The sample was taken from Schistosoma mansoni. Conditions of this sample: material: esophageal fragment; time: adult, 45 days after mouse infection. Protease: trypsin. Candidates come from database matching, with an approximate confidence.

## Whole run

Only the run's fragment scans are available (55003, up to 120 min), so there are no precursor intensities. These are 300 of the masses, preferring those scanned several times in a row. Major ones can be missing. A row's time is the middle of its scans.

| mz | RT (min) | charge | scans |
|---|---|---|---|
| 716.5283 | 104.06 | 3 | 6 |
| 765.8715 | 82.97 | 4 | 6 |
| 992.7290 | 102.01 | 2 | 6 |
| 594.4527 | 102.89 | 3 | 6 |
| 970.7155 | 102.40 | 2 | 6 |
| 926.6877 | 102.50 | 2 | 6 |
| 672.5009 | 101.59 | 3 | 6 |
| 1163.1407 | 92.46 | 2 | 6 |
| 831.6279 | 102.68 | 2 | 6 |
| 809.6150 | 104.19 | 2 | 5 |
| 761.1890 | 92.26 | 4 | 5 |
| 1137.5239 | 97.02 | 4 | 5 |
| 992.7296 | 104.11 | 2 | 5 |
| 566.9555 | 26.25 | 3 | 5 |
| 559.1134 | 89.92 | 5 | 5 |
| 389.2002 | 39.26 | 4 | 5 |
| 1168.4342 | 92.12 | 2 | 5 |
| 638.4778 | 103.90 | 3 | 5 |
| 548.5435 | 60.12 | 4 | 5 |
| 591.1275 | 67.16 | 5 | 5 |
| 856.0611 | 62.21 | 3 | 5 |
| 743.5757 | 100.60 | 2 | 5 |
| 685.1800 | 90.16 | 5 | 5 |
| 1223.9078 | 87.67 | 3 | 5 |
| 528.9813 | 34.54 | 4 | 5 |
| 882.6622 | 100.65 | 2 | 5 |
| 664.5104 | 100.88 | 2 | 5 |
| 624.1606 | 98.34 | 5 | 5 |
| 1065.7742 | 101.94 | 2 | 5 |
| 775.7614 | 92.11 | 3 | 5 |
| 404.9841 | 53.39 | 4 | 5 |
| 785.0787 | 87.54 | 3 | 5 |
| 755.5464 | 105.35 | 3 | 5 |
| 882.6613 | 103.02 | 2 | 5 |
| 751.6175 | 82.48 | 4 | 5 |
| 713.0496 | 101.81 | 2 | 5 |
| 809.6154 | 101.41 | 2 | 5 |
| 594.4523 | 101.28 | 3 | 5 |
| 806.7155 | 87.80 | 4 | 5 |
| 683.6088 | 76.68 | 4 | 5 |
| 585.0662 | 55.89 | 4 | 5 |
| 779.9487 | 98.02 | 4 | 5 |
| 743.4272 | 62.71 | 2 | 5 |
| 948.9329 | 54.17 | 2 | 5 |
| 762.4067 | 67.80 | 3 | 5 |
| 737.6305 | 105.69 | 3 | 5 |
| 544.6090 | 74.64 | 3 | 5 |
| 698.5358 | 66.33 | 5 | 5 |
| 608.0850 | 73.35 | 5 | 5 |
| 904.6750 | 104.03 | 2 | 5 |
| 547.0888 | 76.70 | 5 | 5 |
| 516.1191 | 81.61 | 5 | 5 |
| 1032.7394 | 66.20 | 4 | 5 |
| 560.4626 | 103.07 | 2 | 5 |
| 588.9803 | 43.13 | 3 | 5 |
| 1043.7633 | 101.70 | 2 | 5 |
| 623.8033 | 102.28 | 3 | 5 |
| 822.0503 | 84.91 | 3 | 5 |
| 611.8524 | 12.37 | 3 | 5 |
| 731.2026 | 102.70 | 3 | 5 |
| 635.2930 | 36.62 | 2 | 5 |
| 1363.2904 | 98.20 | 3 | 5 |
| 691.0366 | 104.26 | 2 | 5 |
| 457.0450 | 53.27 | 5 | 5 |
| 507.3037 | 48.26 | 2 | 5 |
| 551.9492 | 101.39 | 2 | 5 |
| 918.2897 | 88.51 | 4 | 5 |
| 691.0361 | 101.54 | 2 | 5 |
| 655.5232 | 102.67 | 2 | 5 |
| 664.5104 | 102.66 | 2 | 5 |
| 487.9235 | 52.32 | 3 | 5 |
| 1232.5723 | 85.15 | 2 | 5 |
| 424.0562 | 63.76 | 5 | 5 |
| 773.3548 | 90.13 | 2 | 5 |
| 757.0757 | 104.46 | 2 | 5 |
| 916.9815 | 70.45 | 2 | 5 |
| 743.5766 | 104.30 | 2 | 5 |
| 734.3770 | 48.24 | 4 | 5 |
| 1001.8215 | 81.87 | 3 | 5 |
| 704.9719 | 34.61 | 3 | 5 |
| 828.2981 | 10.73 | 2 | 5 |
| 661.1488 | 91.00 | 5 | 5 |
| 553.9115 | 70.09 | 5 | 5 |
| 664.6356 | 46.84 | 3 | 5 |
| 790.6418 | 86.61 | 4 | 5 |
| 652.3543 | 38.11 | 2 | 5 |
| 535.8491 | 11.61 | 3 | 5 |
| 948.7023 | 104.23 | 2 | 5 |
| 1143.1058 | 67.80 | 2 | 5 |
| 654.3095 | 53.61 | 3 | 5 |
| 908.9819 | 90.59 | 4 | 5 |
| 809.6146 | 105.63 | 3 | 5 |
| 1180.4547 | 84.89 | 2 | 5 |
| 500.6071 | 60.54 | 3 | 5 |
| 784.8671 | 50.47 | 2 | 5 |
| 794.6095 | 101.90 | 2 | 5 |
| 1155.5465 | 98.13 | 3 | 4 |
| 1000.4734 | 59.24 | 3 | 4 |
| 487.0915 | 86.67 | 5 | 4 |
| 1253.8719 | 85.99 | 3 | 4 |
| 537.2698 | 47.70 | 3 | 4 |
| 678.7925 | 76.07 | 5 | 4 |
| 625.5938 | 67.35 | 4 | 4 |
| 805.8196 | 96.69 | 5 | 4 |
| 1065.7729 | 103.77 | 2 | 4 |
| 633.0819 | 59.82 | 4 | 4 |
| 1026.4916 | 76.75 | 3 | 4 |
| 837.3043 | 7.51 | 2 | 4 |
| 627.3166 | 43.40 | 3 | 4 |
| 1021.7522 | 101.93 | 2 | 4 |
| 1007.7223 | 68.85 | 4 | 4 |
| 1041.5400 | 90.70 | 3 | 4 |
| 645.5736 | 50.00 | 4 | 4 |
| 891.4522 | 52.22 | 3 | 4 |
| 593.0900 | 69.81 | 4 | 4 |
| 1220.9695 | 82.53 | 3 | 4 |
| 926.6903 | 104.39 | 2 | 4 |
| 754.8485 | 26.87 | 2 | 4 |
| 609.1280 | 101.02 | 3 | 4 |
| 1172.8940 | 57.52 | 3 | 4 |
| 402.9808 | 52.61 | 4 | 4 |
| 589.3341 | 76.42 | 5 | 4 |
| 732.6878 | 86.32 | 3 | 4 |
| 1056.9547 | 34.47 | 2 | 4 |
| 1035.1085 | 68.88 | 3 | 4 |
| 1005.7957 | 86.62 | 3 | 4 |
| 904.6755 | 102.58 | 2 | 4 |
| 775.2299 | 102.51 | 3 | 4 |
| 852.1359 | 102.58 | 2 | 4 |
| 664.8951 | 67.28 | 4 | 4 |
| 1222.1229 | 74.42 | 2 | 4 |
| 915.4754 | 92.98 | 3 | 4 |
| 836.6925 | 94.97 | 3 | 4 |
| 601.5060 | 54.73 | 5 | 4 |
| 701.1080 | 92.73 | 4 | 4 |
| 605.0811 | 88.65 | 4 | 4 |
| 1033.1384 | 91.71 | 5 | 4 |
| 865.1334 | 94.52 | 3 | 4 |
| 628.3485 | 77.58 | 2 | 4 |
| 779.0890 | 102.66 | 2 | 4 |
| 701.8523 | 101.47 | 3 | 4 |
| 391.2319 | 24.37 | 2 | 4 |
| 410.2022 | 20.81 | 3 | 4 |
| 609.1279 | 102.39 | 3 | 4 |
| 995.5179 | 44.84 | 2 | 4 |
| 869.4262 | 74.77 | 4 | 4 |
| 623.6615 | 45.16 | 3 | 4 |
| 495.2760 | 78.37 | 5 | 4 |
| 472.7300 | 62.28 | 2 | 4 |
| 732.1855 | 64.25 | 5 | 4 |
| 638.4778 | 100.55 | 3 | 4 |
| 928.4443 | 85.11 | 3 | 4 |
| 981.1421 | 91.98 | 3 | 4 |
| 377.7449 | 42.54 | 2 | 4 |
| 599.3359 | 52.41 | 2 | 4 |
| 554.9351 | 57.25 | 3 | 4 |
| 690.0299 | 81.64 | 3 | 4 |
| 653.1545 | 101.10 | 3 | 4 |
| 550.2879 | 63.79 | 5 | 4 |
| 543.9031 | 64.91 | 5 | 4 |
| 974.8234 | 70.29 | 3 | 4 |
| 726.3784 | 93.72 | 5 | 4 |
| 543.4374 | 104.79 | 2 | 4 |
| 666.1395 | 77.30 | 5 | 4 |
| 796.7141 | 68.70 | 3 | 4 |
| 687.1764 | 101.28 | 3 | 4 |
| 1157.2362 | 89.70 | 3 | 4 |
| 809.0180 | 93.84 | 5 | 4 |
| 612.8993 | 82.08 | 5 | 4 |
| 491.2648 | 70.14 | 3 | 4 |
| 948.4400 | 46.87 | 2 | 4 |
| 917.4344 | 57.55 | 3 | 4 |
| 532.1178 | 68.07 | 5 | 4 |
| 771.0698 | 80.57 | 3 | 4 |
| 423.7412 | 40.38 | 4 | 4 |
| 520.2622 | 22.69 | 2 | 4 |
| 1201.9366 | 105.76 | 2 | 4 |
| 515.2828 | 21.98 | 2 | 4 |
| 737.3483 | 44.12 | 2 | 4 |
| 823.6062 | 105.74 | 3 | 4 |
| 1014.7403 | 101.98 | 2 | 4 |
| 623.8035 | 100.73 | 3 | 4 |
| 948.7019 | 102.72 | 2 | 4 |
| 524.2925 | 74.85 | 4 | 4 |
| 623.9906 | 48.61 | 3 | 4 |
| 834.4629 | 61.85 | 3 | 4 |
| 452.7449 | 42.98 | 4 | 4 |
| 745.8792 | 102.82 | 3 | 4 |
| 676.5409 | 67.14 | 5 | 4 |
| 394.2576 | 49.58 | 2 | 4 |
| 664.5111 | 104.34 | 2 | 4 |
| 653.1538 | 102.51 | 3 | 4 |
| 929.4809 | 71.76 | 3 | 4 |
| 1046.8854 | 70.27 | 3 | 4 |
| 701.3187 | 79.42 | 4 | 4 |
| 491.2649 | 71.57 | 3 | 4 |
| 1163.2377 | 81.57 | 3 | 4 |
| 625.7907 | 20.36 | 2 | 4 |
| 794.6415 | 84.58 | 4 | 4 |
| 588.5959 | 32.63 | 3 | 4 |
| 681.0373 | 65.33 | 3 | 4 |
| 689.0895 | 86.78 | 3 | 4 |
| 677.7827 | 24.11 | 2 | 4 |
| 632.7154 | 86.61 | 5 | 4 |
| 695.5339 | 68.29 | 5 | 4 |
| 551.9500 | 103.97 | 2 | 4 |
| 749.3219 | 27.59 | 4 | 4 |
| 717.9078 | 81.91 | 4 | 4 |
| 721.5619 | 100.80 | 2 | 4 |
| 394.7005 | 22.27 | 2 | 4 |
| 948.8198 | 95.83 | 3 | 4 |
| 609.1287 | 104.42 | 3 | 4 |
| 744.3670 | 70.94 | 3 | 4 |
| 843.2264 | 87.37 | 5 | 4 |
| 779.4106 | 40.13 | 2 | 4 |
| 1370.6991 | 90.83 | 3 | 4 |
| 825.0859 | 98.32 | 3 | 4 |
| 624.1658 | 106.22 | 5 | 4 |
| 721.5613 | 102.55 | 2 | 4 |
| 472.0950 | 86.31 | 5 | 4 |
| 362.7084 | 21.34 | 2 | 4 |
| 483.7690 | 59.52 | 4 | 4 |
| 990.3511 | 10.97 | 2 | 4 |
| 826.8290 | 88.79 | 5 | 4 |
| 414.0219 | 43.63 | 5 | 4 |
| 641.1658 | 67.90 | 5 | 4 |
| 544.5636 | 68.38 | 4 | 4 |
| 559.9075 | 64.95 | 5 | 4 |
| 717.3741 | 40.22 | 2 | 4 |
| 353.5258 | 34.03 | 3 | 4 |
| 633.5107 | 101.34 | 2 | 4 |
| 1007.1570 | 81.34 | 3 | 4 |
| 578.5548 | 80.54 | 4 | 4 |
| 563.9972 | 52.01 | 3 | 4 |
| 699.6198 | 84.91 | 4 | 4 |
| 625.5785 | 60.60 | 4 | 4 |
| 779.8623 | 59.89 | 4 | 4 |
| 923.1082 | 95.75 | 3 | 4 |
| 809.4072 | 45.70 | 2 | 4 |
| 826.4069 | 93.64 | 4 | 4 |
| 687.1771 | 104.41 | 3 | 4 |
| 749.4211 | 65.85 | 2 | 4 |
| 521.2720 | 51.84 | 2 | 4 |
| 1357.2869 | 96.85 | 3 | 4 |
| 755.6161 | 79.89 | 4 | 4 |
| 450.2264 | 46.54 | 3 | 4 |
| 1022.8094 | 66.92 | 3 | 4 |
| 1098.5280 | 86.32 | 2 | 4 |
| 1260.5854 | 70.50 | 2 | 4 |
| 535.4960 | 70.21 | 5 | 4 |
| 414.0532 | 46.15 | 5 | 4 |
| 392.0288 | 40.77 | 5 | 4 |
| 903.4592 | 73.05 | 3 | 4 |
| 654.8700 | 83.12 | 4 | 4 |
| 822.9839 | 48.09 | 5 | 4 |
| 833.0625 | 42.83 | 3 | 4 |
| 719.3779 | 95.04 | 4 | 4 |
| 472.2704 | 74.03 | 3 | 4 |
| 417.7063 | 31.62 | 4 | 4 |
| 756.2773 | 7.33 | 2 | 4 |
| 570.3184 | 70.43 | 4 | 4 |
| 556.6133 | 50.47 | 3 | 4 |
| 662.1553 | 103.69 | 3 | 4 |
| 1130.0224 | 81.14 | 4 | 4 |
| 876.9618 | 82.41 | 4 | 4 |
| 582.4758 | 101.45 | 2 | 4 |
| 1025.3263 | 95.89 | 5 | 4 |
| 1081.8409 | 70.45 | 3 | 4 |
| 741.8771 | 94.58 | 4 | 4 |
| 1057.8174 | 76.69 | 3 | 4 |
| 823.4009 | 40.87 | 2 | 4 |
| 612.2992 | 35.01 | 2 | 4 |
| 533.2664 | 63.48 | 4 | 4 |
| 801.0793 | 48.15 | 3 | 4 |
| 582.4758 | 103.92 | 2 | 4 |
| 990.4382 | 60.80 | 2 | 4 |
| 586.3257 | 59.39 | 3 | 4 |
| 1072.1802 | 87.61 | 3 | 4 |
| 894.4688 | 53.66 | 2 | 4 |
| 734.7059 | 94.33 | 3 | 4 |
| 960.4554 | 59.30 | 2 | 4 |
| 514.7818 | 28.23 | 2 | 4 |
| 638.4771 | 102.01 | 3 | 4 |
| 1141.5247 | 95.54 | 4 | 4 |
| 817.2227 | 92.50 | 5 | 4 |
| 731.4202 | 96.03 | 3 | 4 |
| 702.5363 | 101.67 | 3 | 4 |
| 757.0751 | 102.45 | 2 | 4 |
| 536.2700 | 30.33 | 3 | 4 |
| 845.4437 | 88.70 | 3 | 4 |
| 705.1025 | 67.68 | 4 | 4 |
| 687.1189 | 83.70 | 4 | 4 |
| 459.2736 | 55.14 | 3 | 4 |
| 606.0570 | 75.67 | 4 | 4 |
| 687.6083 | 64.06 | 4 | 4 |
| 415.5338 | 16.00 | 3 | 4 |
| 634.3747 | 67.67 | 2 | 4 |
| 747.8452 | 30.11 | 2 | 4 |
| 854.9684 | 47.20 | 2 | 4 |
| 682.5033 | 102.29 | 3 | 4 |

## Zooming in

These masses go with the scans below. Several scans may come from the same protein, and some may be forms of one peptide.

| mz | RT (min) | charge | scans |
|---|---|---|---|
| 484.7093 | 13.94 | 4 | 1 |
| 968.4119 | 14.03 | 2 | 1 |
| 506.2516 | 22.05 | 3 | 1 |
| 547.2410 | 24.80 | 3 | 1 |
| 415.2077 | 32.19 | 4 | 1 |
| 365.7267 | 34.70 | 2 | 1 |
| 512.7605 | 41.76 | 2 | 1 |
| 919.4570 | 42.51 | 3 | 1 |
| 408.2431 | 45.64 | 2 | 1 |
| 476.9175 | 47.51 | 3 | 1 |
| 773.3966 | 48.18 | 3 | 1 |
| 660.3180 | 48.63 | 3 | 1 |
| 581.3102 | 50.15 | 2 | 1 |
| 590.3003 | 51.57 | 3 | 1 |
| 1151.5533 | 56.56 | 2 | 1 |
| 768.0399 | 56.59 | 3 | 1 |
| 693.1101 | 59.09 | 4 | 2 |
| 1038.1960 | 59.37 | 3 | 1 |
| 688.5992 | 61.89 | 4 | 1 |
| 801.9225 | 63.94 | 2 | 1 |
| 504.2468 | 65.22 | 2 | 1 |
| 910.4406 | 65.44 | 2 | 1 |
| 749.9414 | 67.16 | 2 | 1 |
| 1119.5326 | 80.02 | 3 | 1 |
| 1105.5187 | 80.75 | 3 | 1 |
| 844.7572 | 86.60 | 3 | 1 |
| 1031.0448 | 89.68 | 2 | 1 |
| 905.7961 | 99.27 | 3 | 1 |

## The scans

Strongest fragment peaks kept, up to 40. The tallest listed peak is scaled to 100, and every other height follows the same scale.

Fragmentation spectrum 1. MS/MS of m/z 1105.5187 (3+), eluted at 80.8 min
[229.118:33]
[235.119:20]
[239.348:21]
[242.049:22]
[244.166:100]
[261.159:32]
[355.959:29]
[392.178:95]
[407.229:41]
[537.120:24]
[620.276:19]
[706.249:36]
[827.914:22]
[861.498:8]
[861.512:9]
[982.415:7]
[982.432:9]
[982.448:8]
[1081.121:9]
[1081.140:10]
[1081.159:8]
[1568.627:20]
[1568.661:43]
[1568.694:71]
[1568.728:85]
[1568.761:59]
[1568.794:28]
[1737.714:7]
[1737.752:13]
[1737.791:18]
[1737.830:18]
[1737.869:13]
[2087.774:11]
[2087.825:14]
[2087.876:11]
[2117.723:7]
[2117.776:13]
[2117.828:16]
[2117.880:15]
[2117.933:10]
Putative IDs:
1. LDYTGIFDEDTGIHPGVQMWELDQFYPK, tentative
From: Putative flightless-I (A0A3Q0KS46), if the peptide is right
Assignments:
y2	244.166
b3	392.178
y3	407.229
b2	229.118
y14	1737.830

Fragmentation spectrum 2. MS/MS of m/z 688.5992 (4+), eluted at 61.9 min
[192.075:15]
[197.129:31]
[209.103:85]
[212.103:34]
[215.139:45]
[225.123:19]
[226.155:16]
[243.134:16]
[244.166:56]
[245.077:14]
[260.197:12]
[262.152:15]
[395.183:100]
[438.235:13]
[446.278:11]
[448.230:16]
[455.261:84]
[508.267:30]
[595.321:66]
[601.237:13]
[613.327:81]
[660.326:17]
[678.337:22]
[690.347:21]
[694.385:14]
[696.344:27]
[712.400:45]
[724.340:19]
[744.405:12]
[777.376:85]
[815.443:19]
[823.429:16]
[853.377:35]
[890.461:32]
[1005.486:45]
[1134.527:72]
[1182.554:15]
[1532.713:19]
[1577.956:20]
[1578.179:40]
Putative IDs:
1. AHWLSTPNAYLREEIEEVGTPNPK, fairly confident
From: Adducin related protein (G4V7X9)
Assignments:
b3	395.183
b2	209.103
y4	455.261
y6	613.327
y6-H2O	595.321
y2	244.166
int. EI-CO	215.139
y7	712.400
int. PN	212.103
b4	508.267
b6	696.344
b6-H2O	678.337
int. EI-H2O	225.123
y2-H2O	226.155
int. EI	243.134
y8-H2O	823.429
y7-H2O	694.385
y4-NH3	438.235

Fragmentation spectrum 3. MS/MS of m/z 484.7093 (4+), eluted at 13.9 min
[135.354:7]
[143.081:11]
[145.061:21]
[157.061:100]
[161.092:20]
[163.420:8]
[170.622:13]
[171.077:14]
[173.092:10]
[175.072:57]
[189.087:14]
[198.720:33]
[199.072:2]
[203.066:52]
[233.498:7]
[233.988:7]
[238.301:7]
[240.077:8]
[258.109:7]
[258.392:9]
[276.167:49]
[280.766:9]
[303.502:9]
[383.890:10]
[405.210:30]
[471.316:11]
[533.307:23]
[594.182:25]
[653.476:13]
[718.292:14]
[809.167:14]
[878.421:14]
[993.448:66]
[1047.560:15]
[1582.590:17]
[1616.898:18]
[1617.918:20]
Putative IDs:
1. SDTSGAEASHDDTEKETR, fairly confident
From: Adducin related protein (G4V7X9)
Assignments:
y8	993.448
a2	175.072
b2	203.066
y2	276.167
y3	405.210
y4	533.307
y7	878.421
int. GAE	258.109

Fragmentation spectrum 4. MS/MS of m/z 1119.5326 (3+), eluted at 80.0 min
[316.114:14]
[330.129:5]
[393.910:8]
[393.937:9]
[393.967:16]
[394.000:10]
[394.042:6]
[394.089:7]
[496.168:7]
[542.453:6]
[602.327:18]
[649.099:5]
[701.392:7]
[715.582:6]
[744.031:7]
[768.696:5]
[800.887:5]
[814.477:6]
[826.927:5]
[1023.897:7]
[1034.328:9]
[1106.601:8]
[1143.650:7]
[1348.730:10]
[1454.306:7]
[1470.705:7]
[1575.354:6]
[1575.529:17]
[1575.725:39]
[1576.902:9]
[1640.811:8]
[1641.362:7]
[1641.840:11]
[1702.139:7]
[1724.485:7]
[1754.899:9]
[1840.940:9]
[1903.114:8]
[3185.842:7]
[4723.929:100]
Putative IDs:
1. [Acetyl]-SAEDC[Carbamidomethyl]ENELLALESIYEDKYQLVQTTPR, fairly confident
From: RWD domain-containing protein (A0A5K4EZI6)
Assignments:
y5	602.327
y11	1348.730
y15	1840.940
y13	1640.811
y6	701.392
y7	814.477
b3	330.129

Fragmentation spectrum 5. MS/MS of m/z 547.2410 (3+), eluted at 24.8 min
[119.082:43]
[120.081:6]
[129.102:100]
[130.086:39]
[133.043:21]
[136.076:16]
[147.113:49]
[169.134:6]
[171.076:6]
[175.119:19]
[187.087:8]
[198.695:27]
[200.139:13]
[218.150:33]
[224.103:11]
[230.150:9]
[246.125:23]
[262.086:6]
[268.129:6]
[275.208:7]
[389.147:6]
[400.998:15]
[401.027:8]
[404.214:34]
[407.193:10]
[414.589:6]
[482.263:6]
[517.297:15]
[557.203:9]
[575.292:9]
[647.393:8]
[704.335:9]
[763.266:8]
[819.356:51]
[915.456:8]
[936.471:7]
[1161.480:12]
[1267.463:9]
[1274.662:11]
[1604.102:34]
Putative IDs:
1. TC[Carbamidomethyl]SDRDEC[Carbamidomethyl]VIGEAK, fairly confident
From: Egf-like domain protein (A0A3Q0KME6)
Assignments:
y1-H2O	129.102
y1	147.113
y1-NH3	130.086
y4	404.214
y2	218.150
imm(C(cam))	133.043
y5	517.297
y2-H2O	200.139
int. EC[Carbamidomethyl]V	389.147
b2	262.086

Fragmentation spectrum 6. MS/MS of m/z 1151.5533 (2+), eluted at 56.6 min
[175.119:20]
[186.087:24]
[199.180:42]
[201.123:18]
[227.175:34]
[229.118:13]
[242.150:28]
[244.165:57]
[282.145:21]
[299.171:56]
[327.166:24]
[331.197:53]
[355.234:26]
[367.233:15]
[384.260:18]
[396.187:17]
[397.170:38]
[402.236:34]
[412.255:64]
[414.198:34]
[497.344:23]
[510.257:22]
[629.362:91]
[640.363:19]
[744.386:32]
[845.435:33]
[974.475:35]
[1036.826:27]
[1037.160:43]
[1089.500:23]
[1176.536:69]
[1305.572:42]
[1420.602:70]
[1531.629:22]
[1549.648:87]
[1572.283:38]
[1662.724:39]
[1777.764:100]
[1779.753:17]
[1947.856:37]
Putative IDs:
1. ILQGIDLEDESDETDGGIASPK, confident
From: Adducin related protein (G4V7X9)
Assignments:
y17	1777.764
y7	629.362
y15	1549.648
y14	1420.602
y12	1176.536
b4	412.255
y2	244.165
int. LQG	299.171
y3	331.197
a2	199.180
y13	1305.572
y16	1662.724
y19	1947.856
y10	974.475
int. QGID	414.198
b2	227.175
y4	402.236
y9	845.435
y8	744.386
int. LQ	242.150
b3	355.234
int. QG	186.087
y11	1089.500
y15-H2O	1531.629
b6	640.363
a4	384.260
int. ID-CO	201.123
int. ID	229.118

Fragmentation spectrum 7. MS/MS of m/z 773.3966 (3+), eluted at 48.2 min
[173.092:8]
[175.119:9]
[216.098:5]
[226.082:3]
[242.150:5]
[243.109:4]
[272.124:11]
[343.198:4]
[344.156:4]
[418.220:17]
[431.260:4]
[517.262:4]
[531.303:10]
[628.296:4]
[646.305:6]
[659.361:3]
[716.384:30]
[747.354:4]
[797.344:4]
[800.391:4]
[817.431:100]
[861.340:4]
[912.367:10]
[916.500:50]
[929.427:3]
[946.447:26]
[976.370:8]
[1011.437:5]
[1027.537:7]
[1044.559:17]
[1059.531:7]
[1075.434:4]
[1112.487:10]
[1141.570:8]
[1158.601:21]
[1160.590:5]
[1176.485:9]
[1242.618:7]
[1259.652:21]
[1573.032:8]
Putative IDs:
1. TASKEETAQITNQVTGQIGWR, confident
From: MHD domain-containing protein (A0A5K4FE49)
Assignments:
y7	817.431
y8	916.500
y6	716.384
b9	946.447
y10	1158.601
y11	1259.652
y3	418.220
y9	1044.559
y4	531.303
y1	175.119
b2	173.092
y10-NH3	1141.570
y9-NH3	1027.537
b10	1059.531
y11-NH3	1242.618
b6	646.305
int. TN	216.098
b11	1160.590
int. QI	242.150
b7	747.354
b6-H2O	628.296
int. NQ	243.109
int. QIT	343.198
int. TNQ	344.156
b5	517.262
y5	659.361
b9-NH3	929.427
Further peaks fit a co-eluting peptide: VGDVTVDM[Oxidation]MYGGMR [z=2] - b3 272.124, y7 861.340, y8 976.370, y9 1075.434, y10 1176.485

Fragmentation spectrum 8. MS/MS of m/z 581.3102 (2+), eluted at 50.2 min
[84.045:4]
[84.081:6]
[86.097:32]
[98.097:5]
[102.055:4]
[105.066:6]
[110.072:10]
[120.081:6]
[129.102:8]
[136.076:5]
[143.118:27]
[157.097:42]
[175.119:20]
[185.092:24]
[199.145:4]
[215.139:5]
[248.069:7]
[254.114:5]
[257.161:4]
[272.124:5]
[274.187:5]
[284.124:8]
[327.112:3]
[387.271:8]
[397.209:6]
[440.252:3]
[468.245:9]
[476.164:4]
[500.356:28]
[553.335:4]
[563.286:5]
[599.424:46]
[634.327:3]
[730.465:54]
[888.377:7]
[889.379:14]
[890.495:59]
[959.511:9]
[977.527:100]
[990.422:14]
Putative IDs:
1. SPSC[Carbamidomethyl]MVLLVR, confident
From: Adducin related protein (G4V7X9)
Assignments:
y8	977.527
y7	890.495
y6	730.465
y5	599.424
a2	157.097
imm(L/I)	86.097
y4	500.356
b2	185.092
y1	175.119
y8-H2O	959.511
y3	387.271
int. SC[Carbamidomethyl]	248.069
b3	272.124
y2	274.187
b3-H2O	254.114
y2-NH3	257.161
int. PSC[Carbamidomethyl]M	476.164

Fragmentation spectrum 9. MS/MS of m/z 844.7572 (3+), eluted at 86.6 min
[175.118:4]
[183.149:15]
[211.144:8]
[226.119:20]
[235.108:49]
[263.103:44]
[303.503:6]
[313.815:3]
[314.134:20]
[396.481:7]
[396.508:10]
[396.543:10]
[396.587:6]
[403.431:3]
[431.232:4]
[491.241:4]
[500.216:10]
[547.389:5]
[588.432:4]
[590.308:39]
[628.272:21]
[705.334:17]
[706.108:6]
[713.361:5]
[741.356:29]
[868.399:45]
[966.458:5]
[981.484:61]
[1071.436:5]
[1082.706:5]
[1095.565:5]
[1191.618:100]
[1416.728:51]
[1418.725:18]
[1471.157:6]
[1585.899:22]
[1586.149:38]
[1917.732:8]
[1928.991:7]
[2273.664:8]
Putative IDs:
1. DFIPTDWQLPQPILYDVQMGR, fairly confident
From: Putative flightless-I (A0A3Q0KS46)
Assignments:
y10	1191.618
y8	981.484
y12	1416.728
a2	235.108
y7	868.399
b2	263.103
y5	590.308
int. PTDWQL	741.356
int. PTDWQ	628.272
int. PQ	226.119
int. PTD	314.134
y6	705.334
int. IP-CO	183.149
int. PTDW	500.216
int. IP	211.144
y1	175.118
y4	491.241

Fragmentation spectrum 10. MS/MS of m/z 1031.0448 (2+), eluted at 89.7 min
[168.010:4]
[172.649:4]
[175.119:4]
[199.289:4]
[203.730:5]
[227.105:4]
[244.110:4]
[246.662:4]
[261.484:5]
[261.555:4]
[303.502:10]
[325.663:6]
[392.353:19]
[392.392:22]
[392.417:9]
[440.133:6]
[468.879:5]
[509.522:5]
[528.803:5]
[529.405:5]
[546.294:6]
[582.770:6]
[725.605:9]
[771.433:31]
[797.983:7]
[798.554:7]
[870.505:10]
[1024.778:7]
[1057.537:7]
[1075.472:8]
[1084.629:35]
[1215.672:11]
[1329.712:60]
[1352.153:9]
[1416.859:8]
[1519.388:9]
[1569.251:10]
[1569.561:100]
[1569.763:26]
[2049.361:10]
Putative IDs:
1. WGFDLINMTLVPEVSLAR, fairly confident
From: S-methyl-5'-thioadenosine phosphorylase (G4VP86)
Assignments:
y12	1329.712
y10	1084.629
y7	771.433
y11	1215.672
y8	870.505
b2	244.110
y1	175.119

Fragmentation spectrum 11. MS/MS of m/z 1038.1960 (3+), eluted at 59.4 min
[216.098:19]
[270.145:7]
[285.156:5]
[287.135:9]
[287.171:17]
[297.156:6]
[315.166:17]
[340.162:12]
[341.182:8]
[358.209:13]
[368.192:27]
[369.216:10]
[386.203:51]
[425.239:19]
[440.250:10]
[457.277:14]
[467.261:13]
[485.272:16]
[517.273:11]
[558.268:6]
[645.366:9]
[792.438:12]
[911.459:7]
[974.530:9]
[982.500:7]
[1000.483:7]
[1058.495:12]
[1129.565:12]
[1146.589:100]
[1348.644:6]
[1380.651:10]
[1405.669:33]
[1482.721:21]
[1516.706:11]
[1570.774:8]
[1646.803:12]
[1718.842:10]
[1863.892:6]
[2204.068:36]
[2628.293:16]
Putative IDs:
1. TGGVAVPLVDPNQFALQGSDPQEFKNQQK, fairly confident
From: Adducin related protein (G4V7X9)
Assignments:
y9	1146.589
b5	386.203
y19	2204.068
y12	1405.669
b5-H2O	368.192
b3	216.098
int. PLVD	425.239
b4	315.166
a4	287.171
y23	2628.293
b6	485.272
a6	457.277
b6-H2O	467.261
a5	358.209
y14	1646.803
y6	792.438
int. PNQ	340.162
y9-NH3	1129.565
y13-NH3	1516.706
y4	517.273
y5	645.366
int. PNQFA	558.268
y11	1348.644
b4-H2O	297.156
int. GGVA	285.156

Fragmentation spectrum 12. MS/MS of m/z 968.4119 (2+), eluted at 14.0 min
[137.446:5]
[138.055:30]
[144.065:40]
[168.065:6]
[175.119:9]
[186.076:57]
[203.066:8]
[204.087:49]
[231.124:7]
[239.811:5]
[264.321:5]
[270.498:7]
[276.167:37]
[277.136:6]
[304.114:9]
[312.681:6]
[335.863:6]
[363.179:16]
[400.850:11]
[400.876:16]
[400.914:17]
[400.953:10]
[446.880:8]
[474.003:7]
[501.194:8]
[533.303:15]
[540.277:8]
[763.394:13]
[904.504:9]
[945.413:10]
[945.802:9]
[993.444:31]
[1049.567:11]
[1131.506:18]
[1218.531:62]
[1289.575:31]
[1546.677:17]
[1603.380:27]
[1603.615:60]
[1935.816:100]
Same neutral mass as scan 3, in a different charge state and at about the same time. The peaks in common include scan 3's b2, y2, y4 and y8.
Putative IDs:
1. SDTSGAEASHDDTEKETR, fairly confident
From: Adducin related protein (G4V7X9)
Assignments:
parent	1935.816
y2	276.167
y8	993.444
y4	533.303
y6	763.394
b3	304.114
y1	175.119
b2	203.066
b6-H2O	501.194

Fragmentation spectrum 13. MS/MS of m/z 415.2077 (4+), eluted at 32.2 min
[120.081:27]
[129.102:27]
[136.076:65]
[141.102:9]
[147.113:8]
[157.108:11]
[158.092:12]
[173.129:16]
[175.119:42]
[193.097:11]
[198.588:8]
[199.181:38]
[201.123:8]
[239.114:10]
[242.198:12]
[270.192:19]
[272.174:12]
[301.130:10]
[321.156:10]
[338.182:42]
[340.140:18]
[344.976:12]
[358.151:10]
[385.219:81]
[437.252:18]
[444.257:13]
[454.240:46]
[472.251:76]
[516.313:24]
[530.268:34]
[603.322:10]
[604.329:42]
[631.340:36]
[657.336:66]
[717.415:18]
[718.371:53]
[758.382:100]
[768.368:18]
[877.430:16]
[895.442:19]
Putative IDs:
1. RLDSAGYHTGYVYR, confident
From: Adducin related protein (G4V7X9)
Assignments:
y6	758.382
b3	385.219
b4	472.251
y5	657.336
imm(Y)	136.076
b4-H2O	454.240
y1	175.119
y2	338.182
y7	895.442
b2	270.192
y3	437.252
y7-H2O	877.430
a4	444.257
y1-NH3	158.092
a2	242.198
y1-H2O	157.108
int. GYH	358.151
int. HT	239.114
int. YH	301.130
y2-NH3	321.156

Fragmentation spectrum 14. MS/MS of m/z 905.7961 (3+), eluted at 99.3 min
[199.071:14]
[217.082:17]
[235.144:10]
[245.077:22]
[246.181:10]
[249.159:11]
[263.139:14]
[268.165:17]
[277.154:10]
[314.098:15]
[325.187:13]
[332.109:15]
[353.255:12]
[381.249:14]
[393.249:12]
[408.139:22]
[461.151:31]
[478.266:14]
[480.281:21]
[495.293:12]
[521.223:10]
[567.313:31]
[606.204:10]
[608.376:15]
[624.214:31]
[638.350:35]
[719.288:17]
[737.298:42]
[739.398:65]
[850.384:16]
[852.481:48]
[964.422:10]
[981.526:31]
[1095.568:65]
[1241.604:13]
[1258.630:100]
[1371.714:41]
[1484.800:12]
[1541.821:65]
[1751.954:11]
Putative IDs:
1. DTDEYLINPIGLLYNELTASSFVK, confident
From: Adducin related protein (G4V7X9)
Assignments:
y11	1258.630
y7	739.398
y10	1095.568
y14	1541.821
y8	852.481
b6	737.298
y12	1371.714
y6	638.350
b4	461.151
b5	624.214
y9	981.526
y5	567.313
int. DEY	408.139
int. DE	245.077
y4	480.281
int. PIG	268.165
b2	217.082
b6-H2O	719.288
b7	850.384
b3	332.109
b3-H2O	314.098
int. PIGL	381.249
b2-H2O	199.071
int. INP	325.187
y11-NH3	1241.604
y13	1484.800
y3	393.249
int. YL-CO	249.159
y16	1751.954
b8	964.422
int. DEYL	521.223
y2	246.181
int. YL	277.154
b5-H2O	606.204

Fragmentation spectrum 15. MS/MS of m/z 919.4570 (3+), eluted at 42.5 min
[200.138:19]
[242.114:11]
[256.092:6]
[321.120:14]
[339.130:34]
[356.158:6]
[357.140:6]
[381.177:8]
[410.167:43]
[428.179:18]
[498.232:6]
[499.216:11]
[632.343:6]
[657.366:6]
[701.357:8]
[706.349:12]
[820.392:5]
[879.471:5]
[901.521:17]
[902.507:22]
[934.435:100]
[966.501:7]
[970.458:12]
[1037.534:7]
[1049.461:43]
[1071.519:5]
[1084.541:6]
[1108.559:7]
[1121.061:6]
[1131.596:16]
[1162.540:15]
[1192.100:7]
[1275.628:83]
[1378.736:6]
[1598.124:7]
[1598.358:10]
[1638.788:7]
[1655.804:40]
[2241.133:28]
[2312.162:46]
Putative IDs:
1. QGSTAASTLQRPPADLLDNNSTQQSR, fairly confident
From: Adducin related protein (G4V7X9)
Assignments:
y8	934.435
y11	1275.628
y21	2312.162
y9	1049.461
y15	1655.804
y20	2241.133
b5-NH3	428.179
y10	1162.540
y6	706.349
b6-NH3	499.216
int. PPAD	381.177
y22^2	1192.100
y15-NH3	1638.788
b4-NH3	357.140
y20^2	1121.061
b6-H2O	498.232
b4-H2O	356.158
b3-NH3	256.092
b11-NH3	1084.541
y7	820.392

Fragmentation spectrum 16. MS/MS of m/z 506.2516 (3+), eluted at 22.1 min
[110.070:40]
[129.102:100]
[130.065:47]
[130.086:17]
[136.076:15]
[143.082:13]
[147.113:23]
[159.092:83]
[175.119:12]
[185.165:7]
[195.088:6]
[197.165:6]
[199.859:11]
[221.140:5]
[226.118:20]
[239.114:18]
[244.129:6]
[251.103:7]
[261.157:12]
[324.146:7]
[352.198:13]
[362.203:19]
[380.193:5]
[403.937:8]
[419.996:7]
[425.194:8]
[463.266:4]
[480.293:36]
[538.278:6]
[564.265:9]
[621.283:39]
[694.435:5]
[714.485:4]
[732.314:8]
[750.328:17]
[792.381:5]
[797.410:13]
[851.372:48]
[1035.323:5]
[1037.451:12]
Putative IDs:
1. KITHWTEGSDTNK, confident
From: Adducin related protein (G4V7X9)
Assignments:
y1-H2O	129.102
imm(W)	159.092
y8	851.372
imm(H)	110.070
y6	621.283
b4	480.293
y1	147.113
y3	362.203
y4^2	239.114
y7	750.328
y1-NH3	130.086
int. ITH	352.198
y2	261.157
y9	1037.451
y5	564.265
int. THW	425.194
y7-H2O	732.314
int. HW	324.146
y2-NH3	244.129
int. ITHW	538.278
b4-NH3	463.266

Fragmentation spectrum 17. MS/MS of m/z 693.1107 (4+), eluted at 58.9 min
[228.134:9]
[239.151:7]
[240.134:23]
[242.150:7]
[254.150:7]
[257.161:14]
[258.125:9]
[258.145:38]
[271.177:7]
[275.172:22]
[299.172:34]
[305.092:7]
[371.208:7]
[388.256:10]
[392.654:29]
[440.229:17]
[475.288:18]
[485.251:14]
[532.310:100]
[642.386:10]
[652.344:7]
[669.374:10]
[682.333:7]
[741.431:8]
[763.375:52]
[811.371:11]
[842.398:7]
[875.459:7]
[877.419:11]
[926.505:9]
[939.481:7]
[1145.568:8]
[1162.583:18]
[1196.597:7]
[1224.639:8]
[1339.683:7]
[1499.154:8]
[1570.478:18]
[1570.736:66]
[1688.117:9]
Putative IDs:
1. ANIWALKELGC[Carbamidomethyl]THILATNAC[Carbamidomethyl]GSLQK, fairly confident
From: S-methyl-5'-thioadenosine phosphorylase (G4VP86)
Assignments:
y5	532.310
y7	763.375
y2-NH3	258.145
b3	299.172
y2	275.172
y11	1162.583
y4	475.288
y2-H2O	257.161
b4	485.251
y8	877.419
b6	669.374
y3	388.256
int. NI	228.134
b8	926.505
int. WA	258.125
y11-NH3	1145.568
int. C[Carbamidomethyl]GS	305.092
int. LQ	242.150
b12-H2O	1339.683
int. IWA	371.208
b6-NH3	652.344
a3	271.177

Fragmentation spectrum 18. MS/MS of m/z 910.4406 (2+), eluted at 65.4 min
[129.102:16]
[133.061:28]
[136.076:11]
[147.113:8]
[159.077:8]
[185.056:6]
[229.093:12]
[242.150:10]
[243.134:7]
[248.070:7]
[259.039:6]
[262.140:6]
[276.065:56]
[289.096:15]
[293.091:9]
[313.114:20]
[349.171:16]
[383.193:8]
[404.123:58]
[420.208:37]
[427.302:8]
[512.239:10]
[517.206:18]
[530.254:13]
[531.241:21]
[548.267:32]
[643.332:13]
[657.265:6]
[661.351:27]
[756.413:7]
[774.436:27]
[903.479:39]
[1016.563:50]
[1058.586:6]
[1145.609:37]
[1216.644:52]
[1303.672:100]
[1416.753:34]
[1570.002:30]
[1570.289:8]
Putative IDs:
1. DC[Carbamidomethyl]QLSAEIELLQASDK, confident
From: MHD domain-containing protein (A0A5K4FE49)
Assignments:
y12	1303.672
b3	404.123
b2	276.065
y11	1216.644
y9	1016.563
y8	903.479
y10	1145.609
y4	420.208
y13	1416.753
y5	548.267
y6	661.351
y7	774.436
y5-NH3	531.241
b4	517.206
y1-H2O	129.102
y3	349.171
int. C[Carbamidomethyl]Q	289.096
y5-H2O	530.254
y6-H2O	643.332
int. QL	242.150
y1	147.113
int. SA	159.077
a2	248.070
int. EI	243.134
y2	262.140
b6-H2O	657.265

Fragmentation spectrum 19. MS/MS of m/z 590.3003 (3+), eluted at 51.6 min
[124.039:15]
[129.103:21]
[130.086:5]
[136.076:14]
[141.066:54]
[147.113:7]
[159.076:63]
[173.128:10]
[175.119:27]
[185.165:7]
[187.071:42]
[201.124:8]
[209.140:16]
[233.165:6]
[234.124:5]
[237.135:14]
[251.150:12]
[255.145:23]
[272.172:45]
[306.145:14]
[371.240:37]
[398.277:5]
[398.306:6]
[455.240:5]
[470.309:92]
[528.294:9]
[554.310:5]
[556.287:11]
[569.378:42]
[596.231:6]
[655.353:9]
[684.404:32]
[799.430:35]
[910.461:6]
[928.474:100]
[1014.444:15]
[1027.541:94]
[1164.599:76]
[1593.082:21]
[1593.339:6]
Putative IDs:
1. GETGFIHVEDDVVVPR, confident
From: Putative flightless-I (A0A3Q0KS46)
Assignments:
y8	928.474
y9	1027.541
y4	470.309
y10	1164.599
a2	159.076
y2	272.172
y5	569.378
b2	187.071
y3	371.240
y7	799.430
y6	684.404
y1	175.119
y2-NH3	255.145
int. HV-CO	209.140
int. HV	237.135
int. TGF	306.145
int. IH	251.150
y8-H2O	910.461
int. GFIH	455.240

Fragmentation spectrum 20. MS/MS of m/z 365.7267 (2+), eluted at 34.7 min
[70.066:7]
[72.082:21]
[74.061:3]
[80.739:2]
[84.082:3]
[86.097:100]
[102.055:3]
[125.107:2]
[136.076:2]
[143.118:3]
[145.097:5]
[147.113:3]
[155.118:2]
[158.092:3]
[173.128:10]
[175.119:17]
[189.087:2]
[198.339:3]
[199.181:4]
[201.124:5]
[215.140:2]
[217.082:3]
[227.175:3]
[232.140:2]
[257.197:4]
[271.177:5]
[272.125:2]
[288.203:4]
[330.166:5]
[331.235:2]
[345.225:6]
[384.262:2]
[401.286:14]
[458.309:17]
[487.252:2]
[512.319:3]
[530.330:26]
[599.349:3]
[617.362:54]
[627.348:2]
Putative IDs: unassigned

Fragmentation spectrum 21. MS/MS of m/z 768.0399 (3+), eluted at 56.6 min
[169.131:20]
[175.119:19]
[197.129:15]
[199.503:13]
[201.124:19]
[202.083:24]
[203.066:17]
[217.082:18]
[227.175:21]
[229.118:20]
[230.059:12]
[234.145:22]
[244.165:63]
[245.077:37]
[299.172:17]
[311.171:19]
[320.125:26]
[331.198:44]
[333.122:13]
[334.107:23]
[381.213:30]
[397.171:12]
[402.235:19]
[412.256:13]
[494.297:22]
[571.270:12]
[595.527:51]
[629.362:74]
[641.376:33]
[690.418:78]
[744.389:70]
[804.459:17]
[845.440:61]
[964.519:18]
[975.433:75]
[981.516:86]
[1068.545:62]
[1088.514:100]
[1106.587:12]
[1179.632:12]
The same neutral mass as scan 6, at another charge and at about the same time. The peaks in common include scan 6's b2, b4, y2, y3, y4, y7, y8 and y9.
Putative IDs:
1. ILQGIDLEDESDETDGGIASPK, fairly confident
From: Adducin related protein (G4V7X9)
Assignments:
y7	629.362
y8	744.389
y2	244.165
y9	845.440
y3	331.198
b2	227.175
y4	402.235
int. LQG	299.172
b4	412.256
Further peaks fit a co-eluting peptide: C[Carbamidomethyl]NC[Carbamidomethyl]NNHATAC[Carbamidomethyl]FFNPVLFSK [z=3] - y2 234.145, y3 381.213, y4 494.297, y6 690.418, y7 804.459

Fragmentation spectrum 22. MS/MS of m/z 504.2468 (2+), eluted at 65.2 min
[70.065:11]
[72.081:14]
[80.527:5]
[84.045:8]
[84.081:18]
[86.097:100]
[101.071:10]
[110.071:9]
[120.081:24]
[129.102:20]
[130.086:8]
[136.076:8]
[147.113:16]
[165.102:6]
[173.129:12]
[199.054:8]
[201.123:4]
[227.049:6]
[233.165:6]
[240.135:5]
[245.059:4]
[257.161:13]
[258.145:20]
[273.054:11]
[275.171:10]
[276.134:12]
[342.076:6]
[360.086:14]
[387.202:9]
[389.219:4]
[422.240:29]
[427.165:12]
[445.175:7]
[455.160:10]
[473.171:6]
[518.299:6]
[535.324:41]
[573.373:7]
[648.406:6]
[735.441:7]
Putative IDs:
1. C[Pyro-carbamidomethyl]ESLLFQK, leaning
From: S-methyl-5'-thioadenosine phosphorylase (G4VP86), if the peptide is right
Assignments:
imm(L/I)	86.097
y4	535.324
y3	422.240
imm(F)	120.081
y2-NH3	258.145
y1-H2O	129.102
imm(K-NH3)	84.081
y1	147.113
b3	360.086
y2-H2O	257.161
int. SL-CO	173.129
int. FQ	276.134
b2	273.054
b4-H2O	455.160
imm(Q)	101.071
y2	275.171
imm(E-H2O)	84.045
y1-NH3	130.086
y6	735.441
a4	445.175
b3-H2O	342.076
y4-NH3	518.299
b4	473.171
y5	648.406
int. SL	201.123
int. LFQ	389.219
a2	245.059

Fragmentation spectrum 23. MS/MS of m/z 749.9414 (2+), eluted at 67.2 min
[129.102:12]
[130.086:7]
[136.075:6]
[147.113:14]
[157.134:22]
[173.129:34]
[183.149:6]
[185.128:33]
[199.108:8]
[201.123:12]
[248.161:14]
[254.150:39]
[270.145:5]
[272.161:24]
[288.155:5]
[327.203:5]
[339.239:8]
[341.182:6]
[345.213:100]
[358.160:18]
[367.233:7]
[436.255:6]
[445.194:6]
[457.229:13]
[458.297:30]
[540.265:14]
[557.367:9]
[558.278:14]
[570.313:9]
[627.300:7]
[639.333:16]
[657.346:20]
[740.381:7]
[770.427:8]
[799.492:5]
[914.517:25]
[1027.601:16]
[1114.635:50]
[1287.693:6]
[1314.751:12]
Putative IDs:
1. LASISLDELVIPTK, confident
From: Adducin related protein (G4V7X9)
Assignments:
y3	345.213
y10	1114.635
b3-H2O	254.150
int. SI-CO	173.129
b2	185.128
y4	458.297
y8	914.517
b3	272.161
a2	157.134
int. LDE	358.160
y9	1027.601
y2	248.161
y1	147.113
int. DELV	457.229
int. SI	201.123
y12	1314.751
y1-H2O	129.102
y5	557.367
int. PT	199.108
y1-NH3	130.086
b4-H2O	367.233
int. SLDE	445.194
int. SIS-H2O	270.145
y7	799.492
y3-H2O	327.203
int. SIS	288.155

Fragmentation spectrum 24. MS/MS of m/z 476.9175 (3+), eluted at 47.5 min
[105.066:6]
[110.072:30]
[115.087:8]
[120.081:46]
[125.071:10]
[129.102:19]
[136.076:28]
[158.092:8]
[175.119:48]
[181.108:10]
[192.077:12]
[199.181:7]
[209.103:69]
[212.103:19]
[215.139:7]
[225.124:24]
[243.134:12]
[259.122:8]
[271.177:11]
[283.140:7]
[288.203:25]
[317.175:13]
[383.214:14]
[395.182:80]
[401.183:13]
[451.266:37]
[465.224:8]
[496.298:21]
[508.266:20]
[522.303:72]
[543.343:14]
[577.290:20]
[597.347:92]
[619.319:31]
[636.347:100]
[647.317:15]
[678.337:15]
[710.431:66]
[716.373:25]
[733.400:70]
Compared with scan 2, this peptide measures about 1322.64 Da lighter. Recurring here: that scan's b2, b3 and b4.
Putative IDs:
1. AHWLSTPNAYLR, confident
From: Adducin related protein (G4V7X9)
Assignments:
y5	636.347
b3	395.182
y4	522.303
y6	733.400
b2	209.103
y1	175.119
y3	451.266
y5-NH3	619.319
imm(H)	110.072
imm(Y)	136.076
y2	288.203
y6-NH3	716.373
b5-H2O	577.290
b4	508.266
int. PN	212.103
b6-H2O	678.337
y2-NH3	271.177
a2	181.108
y1-NH3	158.092
int. PNA	283.140

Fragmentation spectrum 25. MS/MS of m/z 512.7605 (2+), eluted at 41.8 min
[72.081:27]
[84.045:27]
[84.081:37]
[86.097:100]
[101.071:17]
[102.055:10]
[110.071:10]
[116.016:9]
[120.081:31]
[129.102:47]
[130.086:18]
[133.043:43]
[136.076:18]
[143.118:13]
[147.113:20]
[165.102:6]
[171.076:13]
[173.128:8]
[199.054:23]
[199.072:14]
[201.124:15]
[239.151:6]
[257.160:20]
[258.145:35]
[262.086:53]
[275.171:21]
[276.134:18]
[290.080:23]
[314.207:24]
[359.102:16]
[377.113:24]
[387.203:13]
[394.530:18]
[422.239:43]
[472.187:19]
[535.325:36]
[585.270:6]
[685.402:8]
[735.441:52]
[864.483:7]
Putative IDs:
1. C[Carbamidomethyl]ESLLFQK, confident
From: S-methyl-5'-thioadenosine phosphorylase (G4VP86)
Assignments:
imm(L/I)	86.097
a2	262.086
y6	735.441
y1-H2O	129.102
y3	422.239
a1	133.043
imm(K-NH3)	84.081
y4	535.325
y2-NH3	258.145
imm(F)	120.081
imm(E-H2O)	84.045
b3	377.113
int. SLL	314.207
b2	290.080
y2	275.171
y1	147.113
y2-H2O	257.160
b4-H2O	472.187
int. FQ	276.134
y1-NH3	130.086
imm(Q)	101.071
b3-H2O	359.102
int. SL	201.124
imm(E)	102.055
int. SL-CO	173.128
y7	864.483
b5-H2O	585.270

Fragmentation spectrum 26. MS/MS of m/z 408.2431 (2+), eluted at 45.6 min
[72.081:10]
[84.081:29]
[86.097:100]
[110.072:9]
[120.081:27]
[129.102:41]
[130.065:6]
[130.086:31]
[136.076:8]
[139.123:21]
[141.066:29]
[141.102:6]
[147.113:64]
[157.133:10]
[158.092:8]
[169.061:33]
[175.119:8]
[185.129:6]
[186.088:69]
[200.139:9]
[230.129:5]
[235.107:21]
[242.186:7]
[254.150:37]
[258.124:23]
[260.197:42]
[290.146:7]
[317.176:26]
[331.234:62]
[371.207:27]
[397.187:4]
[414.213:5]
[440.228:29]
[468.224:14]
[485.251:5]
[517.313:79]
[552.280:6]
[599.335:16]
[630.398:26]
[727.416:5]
Putative IDs:
1. ANIWALK, confident
From: S-methyl-5'-thioadenosine phosphorylase (G4VP86)
Assignments:
imm(L/I)	86.097
y4	517.313
b2	186.088
y1	147.113
y3	331.234
y2	260.197
y1-H2O	129.102
b2-NH3	169.061
y1-NH3	130.086
imm(K-NH3)	84.081
int. IWA	371.207
y5	630.398
int. WA	258.124
b4-NH3	468.224
int. AL-CO	157.133
a2	158.092
y2-H2O	242.186
int. AL	185.129
b4	485.251
int. NIW	414.213
y6-NH3	727.416
int. WA-CO	230.129

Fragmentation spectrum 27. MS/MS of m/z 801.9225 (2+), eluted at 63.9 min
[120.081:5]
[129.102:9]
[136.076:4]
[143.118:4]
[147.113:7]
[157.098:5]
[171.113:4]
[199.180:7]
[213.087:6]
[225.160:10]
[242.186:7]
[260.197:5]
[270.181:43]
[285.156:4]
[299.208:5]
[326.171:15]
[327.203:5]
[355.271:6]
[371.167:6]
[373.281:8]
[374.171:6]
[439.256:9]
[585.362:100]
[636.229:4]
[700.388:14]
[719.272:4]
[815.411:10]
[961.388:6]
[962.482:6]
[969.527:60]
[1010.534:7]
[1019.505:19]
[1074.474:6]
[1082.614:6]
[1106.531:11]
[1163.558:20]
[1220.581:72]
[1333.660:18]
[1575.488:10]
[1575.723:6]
Putative IDs:
1. VGIIGGSGFDDPDLLK, confident
From: S-methyl-5'-thioadenosine phosphorylase (G4VP86)
Assignments:
y5	585.362
y12	1220.581
b3	270.181
y11	1163.558
y9	1019.505
y13	1333.660
int. PDL	326.171
y6	700.388
y10	1106.531
y7	815.411
a2	129.102
int. PDLL	439.256
y3	373.281
a3	242.186
y1	147.113
int. DP	213.087
y8	962.482
y3-H2O	355.271
b2	157.098
imm(F)	120.081
y2	260.197
int. GI	171.113
int. GI-CO	143.118

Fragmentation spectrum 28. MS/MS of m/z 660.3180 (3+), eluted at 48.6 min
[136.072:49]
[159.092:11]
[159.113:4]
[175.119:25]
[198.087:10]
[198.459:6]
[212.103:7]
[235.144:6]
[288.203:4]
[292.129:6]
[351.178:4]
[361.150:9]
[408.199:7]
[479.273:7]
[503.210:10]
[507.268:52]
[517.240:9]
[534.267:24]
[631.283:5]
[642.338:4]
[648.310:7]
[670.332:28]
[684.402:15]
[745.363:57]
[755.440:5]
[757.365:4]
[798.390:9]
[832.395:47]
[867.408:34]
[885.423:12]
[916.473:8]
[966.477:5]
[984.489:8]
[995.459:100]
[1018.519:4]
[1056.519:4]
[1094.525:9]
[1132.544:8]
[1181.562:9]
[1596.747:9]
Putative IDs:
1. HNVGVYQSVYSPNPFDR, confident
From: Adducin related protein (G4V7X9)
Assignments:
y8	995.459
y6	745.363
b5	507.268
y7	832.395
b8-H2O	867.408
b6	670.332
y1	175.119
y4	534.267
b8	885.423
y4-NH3	517.240
y10	1181.562
y9	1094.525
b7	798.390
b9	984.489
b4	408.199
a5	479.273
y5	648.310
int. PN	212.103
int. YQ	292.129
b9-H2O	966.477
y5-NH3	631.283
a6	642.338
b3	351.178

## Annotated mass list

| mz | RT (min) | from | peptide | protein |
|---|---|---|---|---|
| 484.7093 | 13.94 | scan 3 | SDTSGAEASHDDTEKETR | Adducin related protein (G4V7X9) |
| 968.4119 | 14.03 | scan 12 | SDTSGAEASHDDTEKETR | Adducin related protein (G4V7X9) |
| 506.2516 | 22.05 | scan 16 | KITHWTEGSDTNK | Adducin related protein (G4V7X9) |
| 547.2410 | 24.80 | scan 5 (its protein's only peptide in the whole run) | TC[Carbamidomethyl]SDRDEC[Carbamidomethyl]VIGEAK | Egf-like domain protein (A0A3Q0KME6) (rests on one peptide) |
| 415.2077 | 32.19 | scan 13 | RLDSAGYHTGYVYR | Adducin related protein (G4V7X9) |
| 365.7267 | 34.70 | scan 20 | unknown | - |
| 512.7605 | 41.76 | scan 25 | C[Carbamidomethyl]ESLLFQK | S-methyl-5'-thioadenosine phosphorylase (G4VP86) |
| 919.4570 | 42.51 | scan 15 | QGSTAASTLQRPPADLLDNNSTQQSR | Adducin related protein (G4V7X9) |
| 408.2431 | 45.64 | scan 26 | ANIWALK | S-methyl-5'-thioadenosine phosphorylase (G4VP86) |
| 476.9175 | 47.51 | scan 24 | AHWLSTPNAYLR | Adducin related protein (G4V7X9) |
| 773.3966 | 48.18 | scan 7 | TASKEETAQITNQVTGQIGWR | MHD domain-containing protein (A0A5K4FE49) |
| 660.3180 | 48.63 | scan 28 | HNVGVYQSVYSPNPFDR | Adducin related protein (G4V7X9) |
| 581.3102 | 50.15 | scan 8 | SPSC[Carbamidomethyl]MVLLVR | Adducin related protein (G4V7X9) |
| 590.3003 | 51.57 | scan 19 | GETGFIHVEDDVVVPR | Putative flightless-I (A0A3Q0KS46) |
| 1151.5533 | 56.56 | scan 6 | ILQGIDLEDESDETDGGIASPK | Adducin related protein (G4V7X9) |
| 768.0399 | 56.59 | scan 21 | ILQGIDLEDESDETDGGIASPK | Adducin related protein (G4V7X9) |
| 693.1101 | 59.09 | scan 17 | ANIWALKELGC[Carbamidomethyl]THILATNAC[Carbamidomethyl]GSLQK | S-methyl-5'-thioadenosine phosphorylase (G4VP86) |
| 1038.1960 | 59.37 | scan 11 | TGGVAVPLVDPNQFALQGSDPQEFKNQQK | Adducin related protein (G4V7X9) |
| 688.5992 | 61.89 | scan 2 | AHWLSTPNAYLREEIEEVGTPNPK | Adducin related protein (G4V7X9) |
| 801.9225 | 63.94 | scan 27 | VGIIGGSGFDDPDLLK | S-methyl-5'-thioadenosine phosphorylase (G4VP86) |
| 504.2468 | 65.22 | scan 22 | C[Pyro-carbamidomethyl]ESLLFQK (uncertain) | S-methyl-5'-thioadenosine phosphorylase (G4VP86), if the peptide is right |
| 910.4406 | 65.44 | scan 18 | DC[Carbamidomethyl]QLSAEIELLQASDK | MHD domain-containing protein (A0A5K4FE49) |
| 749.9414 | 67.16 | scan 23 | LASISLDELVIPTK | Adducin related protein (G4V7X9) |
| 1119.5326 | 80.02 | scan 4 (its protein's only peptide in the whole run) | [Acetyl]-SAEDC[Carbamidomethyl]ENELLALESIYEDKYQLVQTTPR | RWD domain-containing protein (A0A5K4EZI6) (rests on one peptide) |
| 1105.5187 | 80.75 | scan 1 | LDYTGIFDEDTGIHPGVQMWELDQFYPK (uncertain) | Putative flightless-I (A0A3Q0KS46), if the peptide is right |
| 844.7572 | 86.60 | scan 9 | DFIPTDWQLPQPILYDVQMGR | Putative flightless-I (A0A3Q0KS46) |
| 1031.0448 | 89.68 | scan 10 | WGFDLINMTLVPEVSLAR | S-methyl-5'-thioadenosine phosphorylase (G4VP86) |
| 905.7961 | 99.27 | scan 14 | DTDEYLINPIGLLYNELTASSFVK | Adducin related protein (G4V7X9) |

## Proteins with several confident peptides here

- Scans 2, 3, 6, 8, 11, 12, 13, 14, 15, 16, 21, 23, 24 and 28: 12 peptides of Adducin related protein (G4V7X9). These scans cover residues 159-182, 294-303, 334-347, 389-402, 408-433, 492-528, 531-559, 578-599, 640-656 and 730-747 of its 779 residues.
- Scans 7 and 18: 2 peptides of MHD domain-containing protein (A0A5K4FE49). These scans cover residues 52-72 and 271-286 of its 344 residues.
- Scans 9 and 19: 2 peptides of Putative flightless-I (A0A3Q0KS46). These scans cover residues 645-660 and 799-819 of its 1388 residues. Scan 1 may belong here too.
- Scans 10, 17, 25, 26 and 27: 5 peptides of S-methyl-5'-thioadenosine phosphorylase (G4VP86). These scans cover residues 6-21, 70-94 and 191-216 of its 299 residues. Scan 22 may belong here too.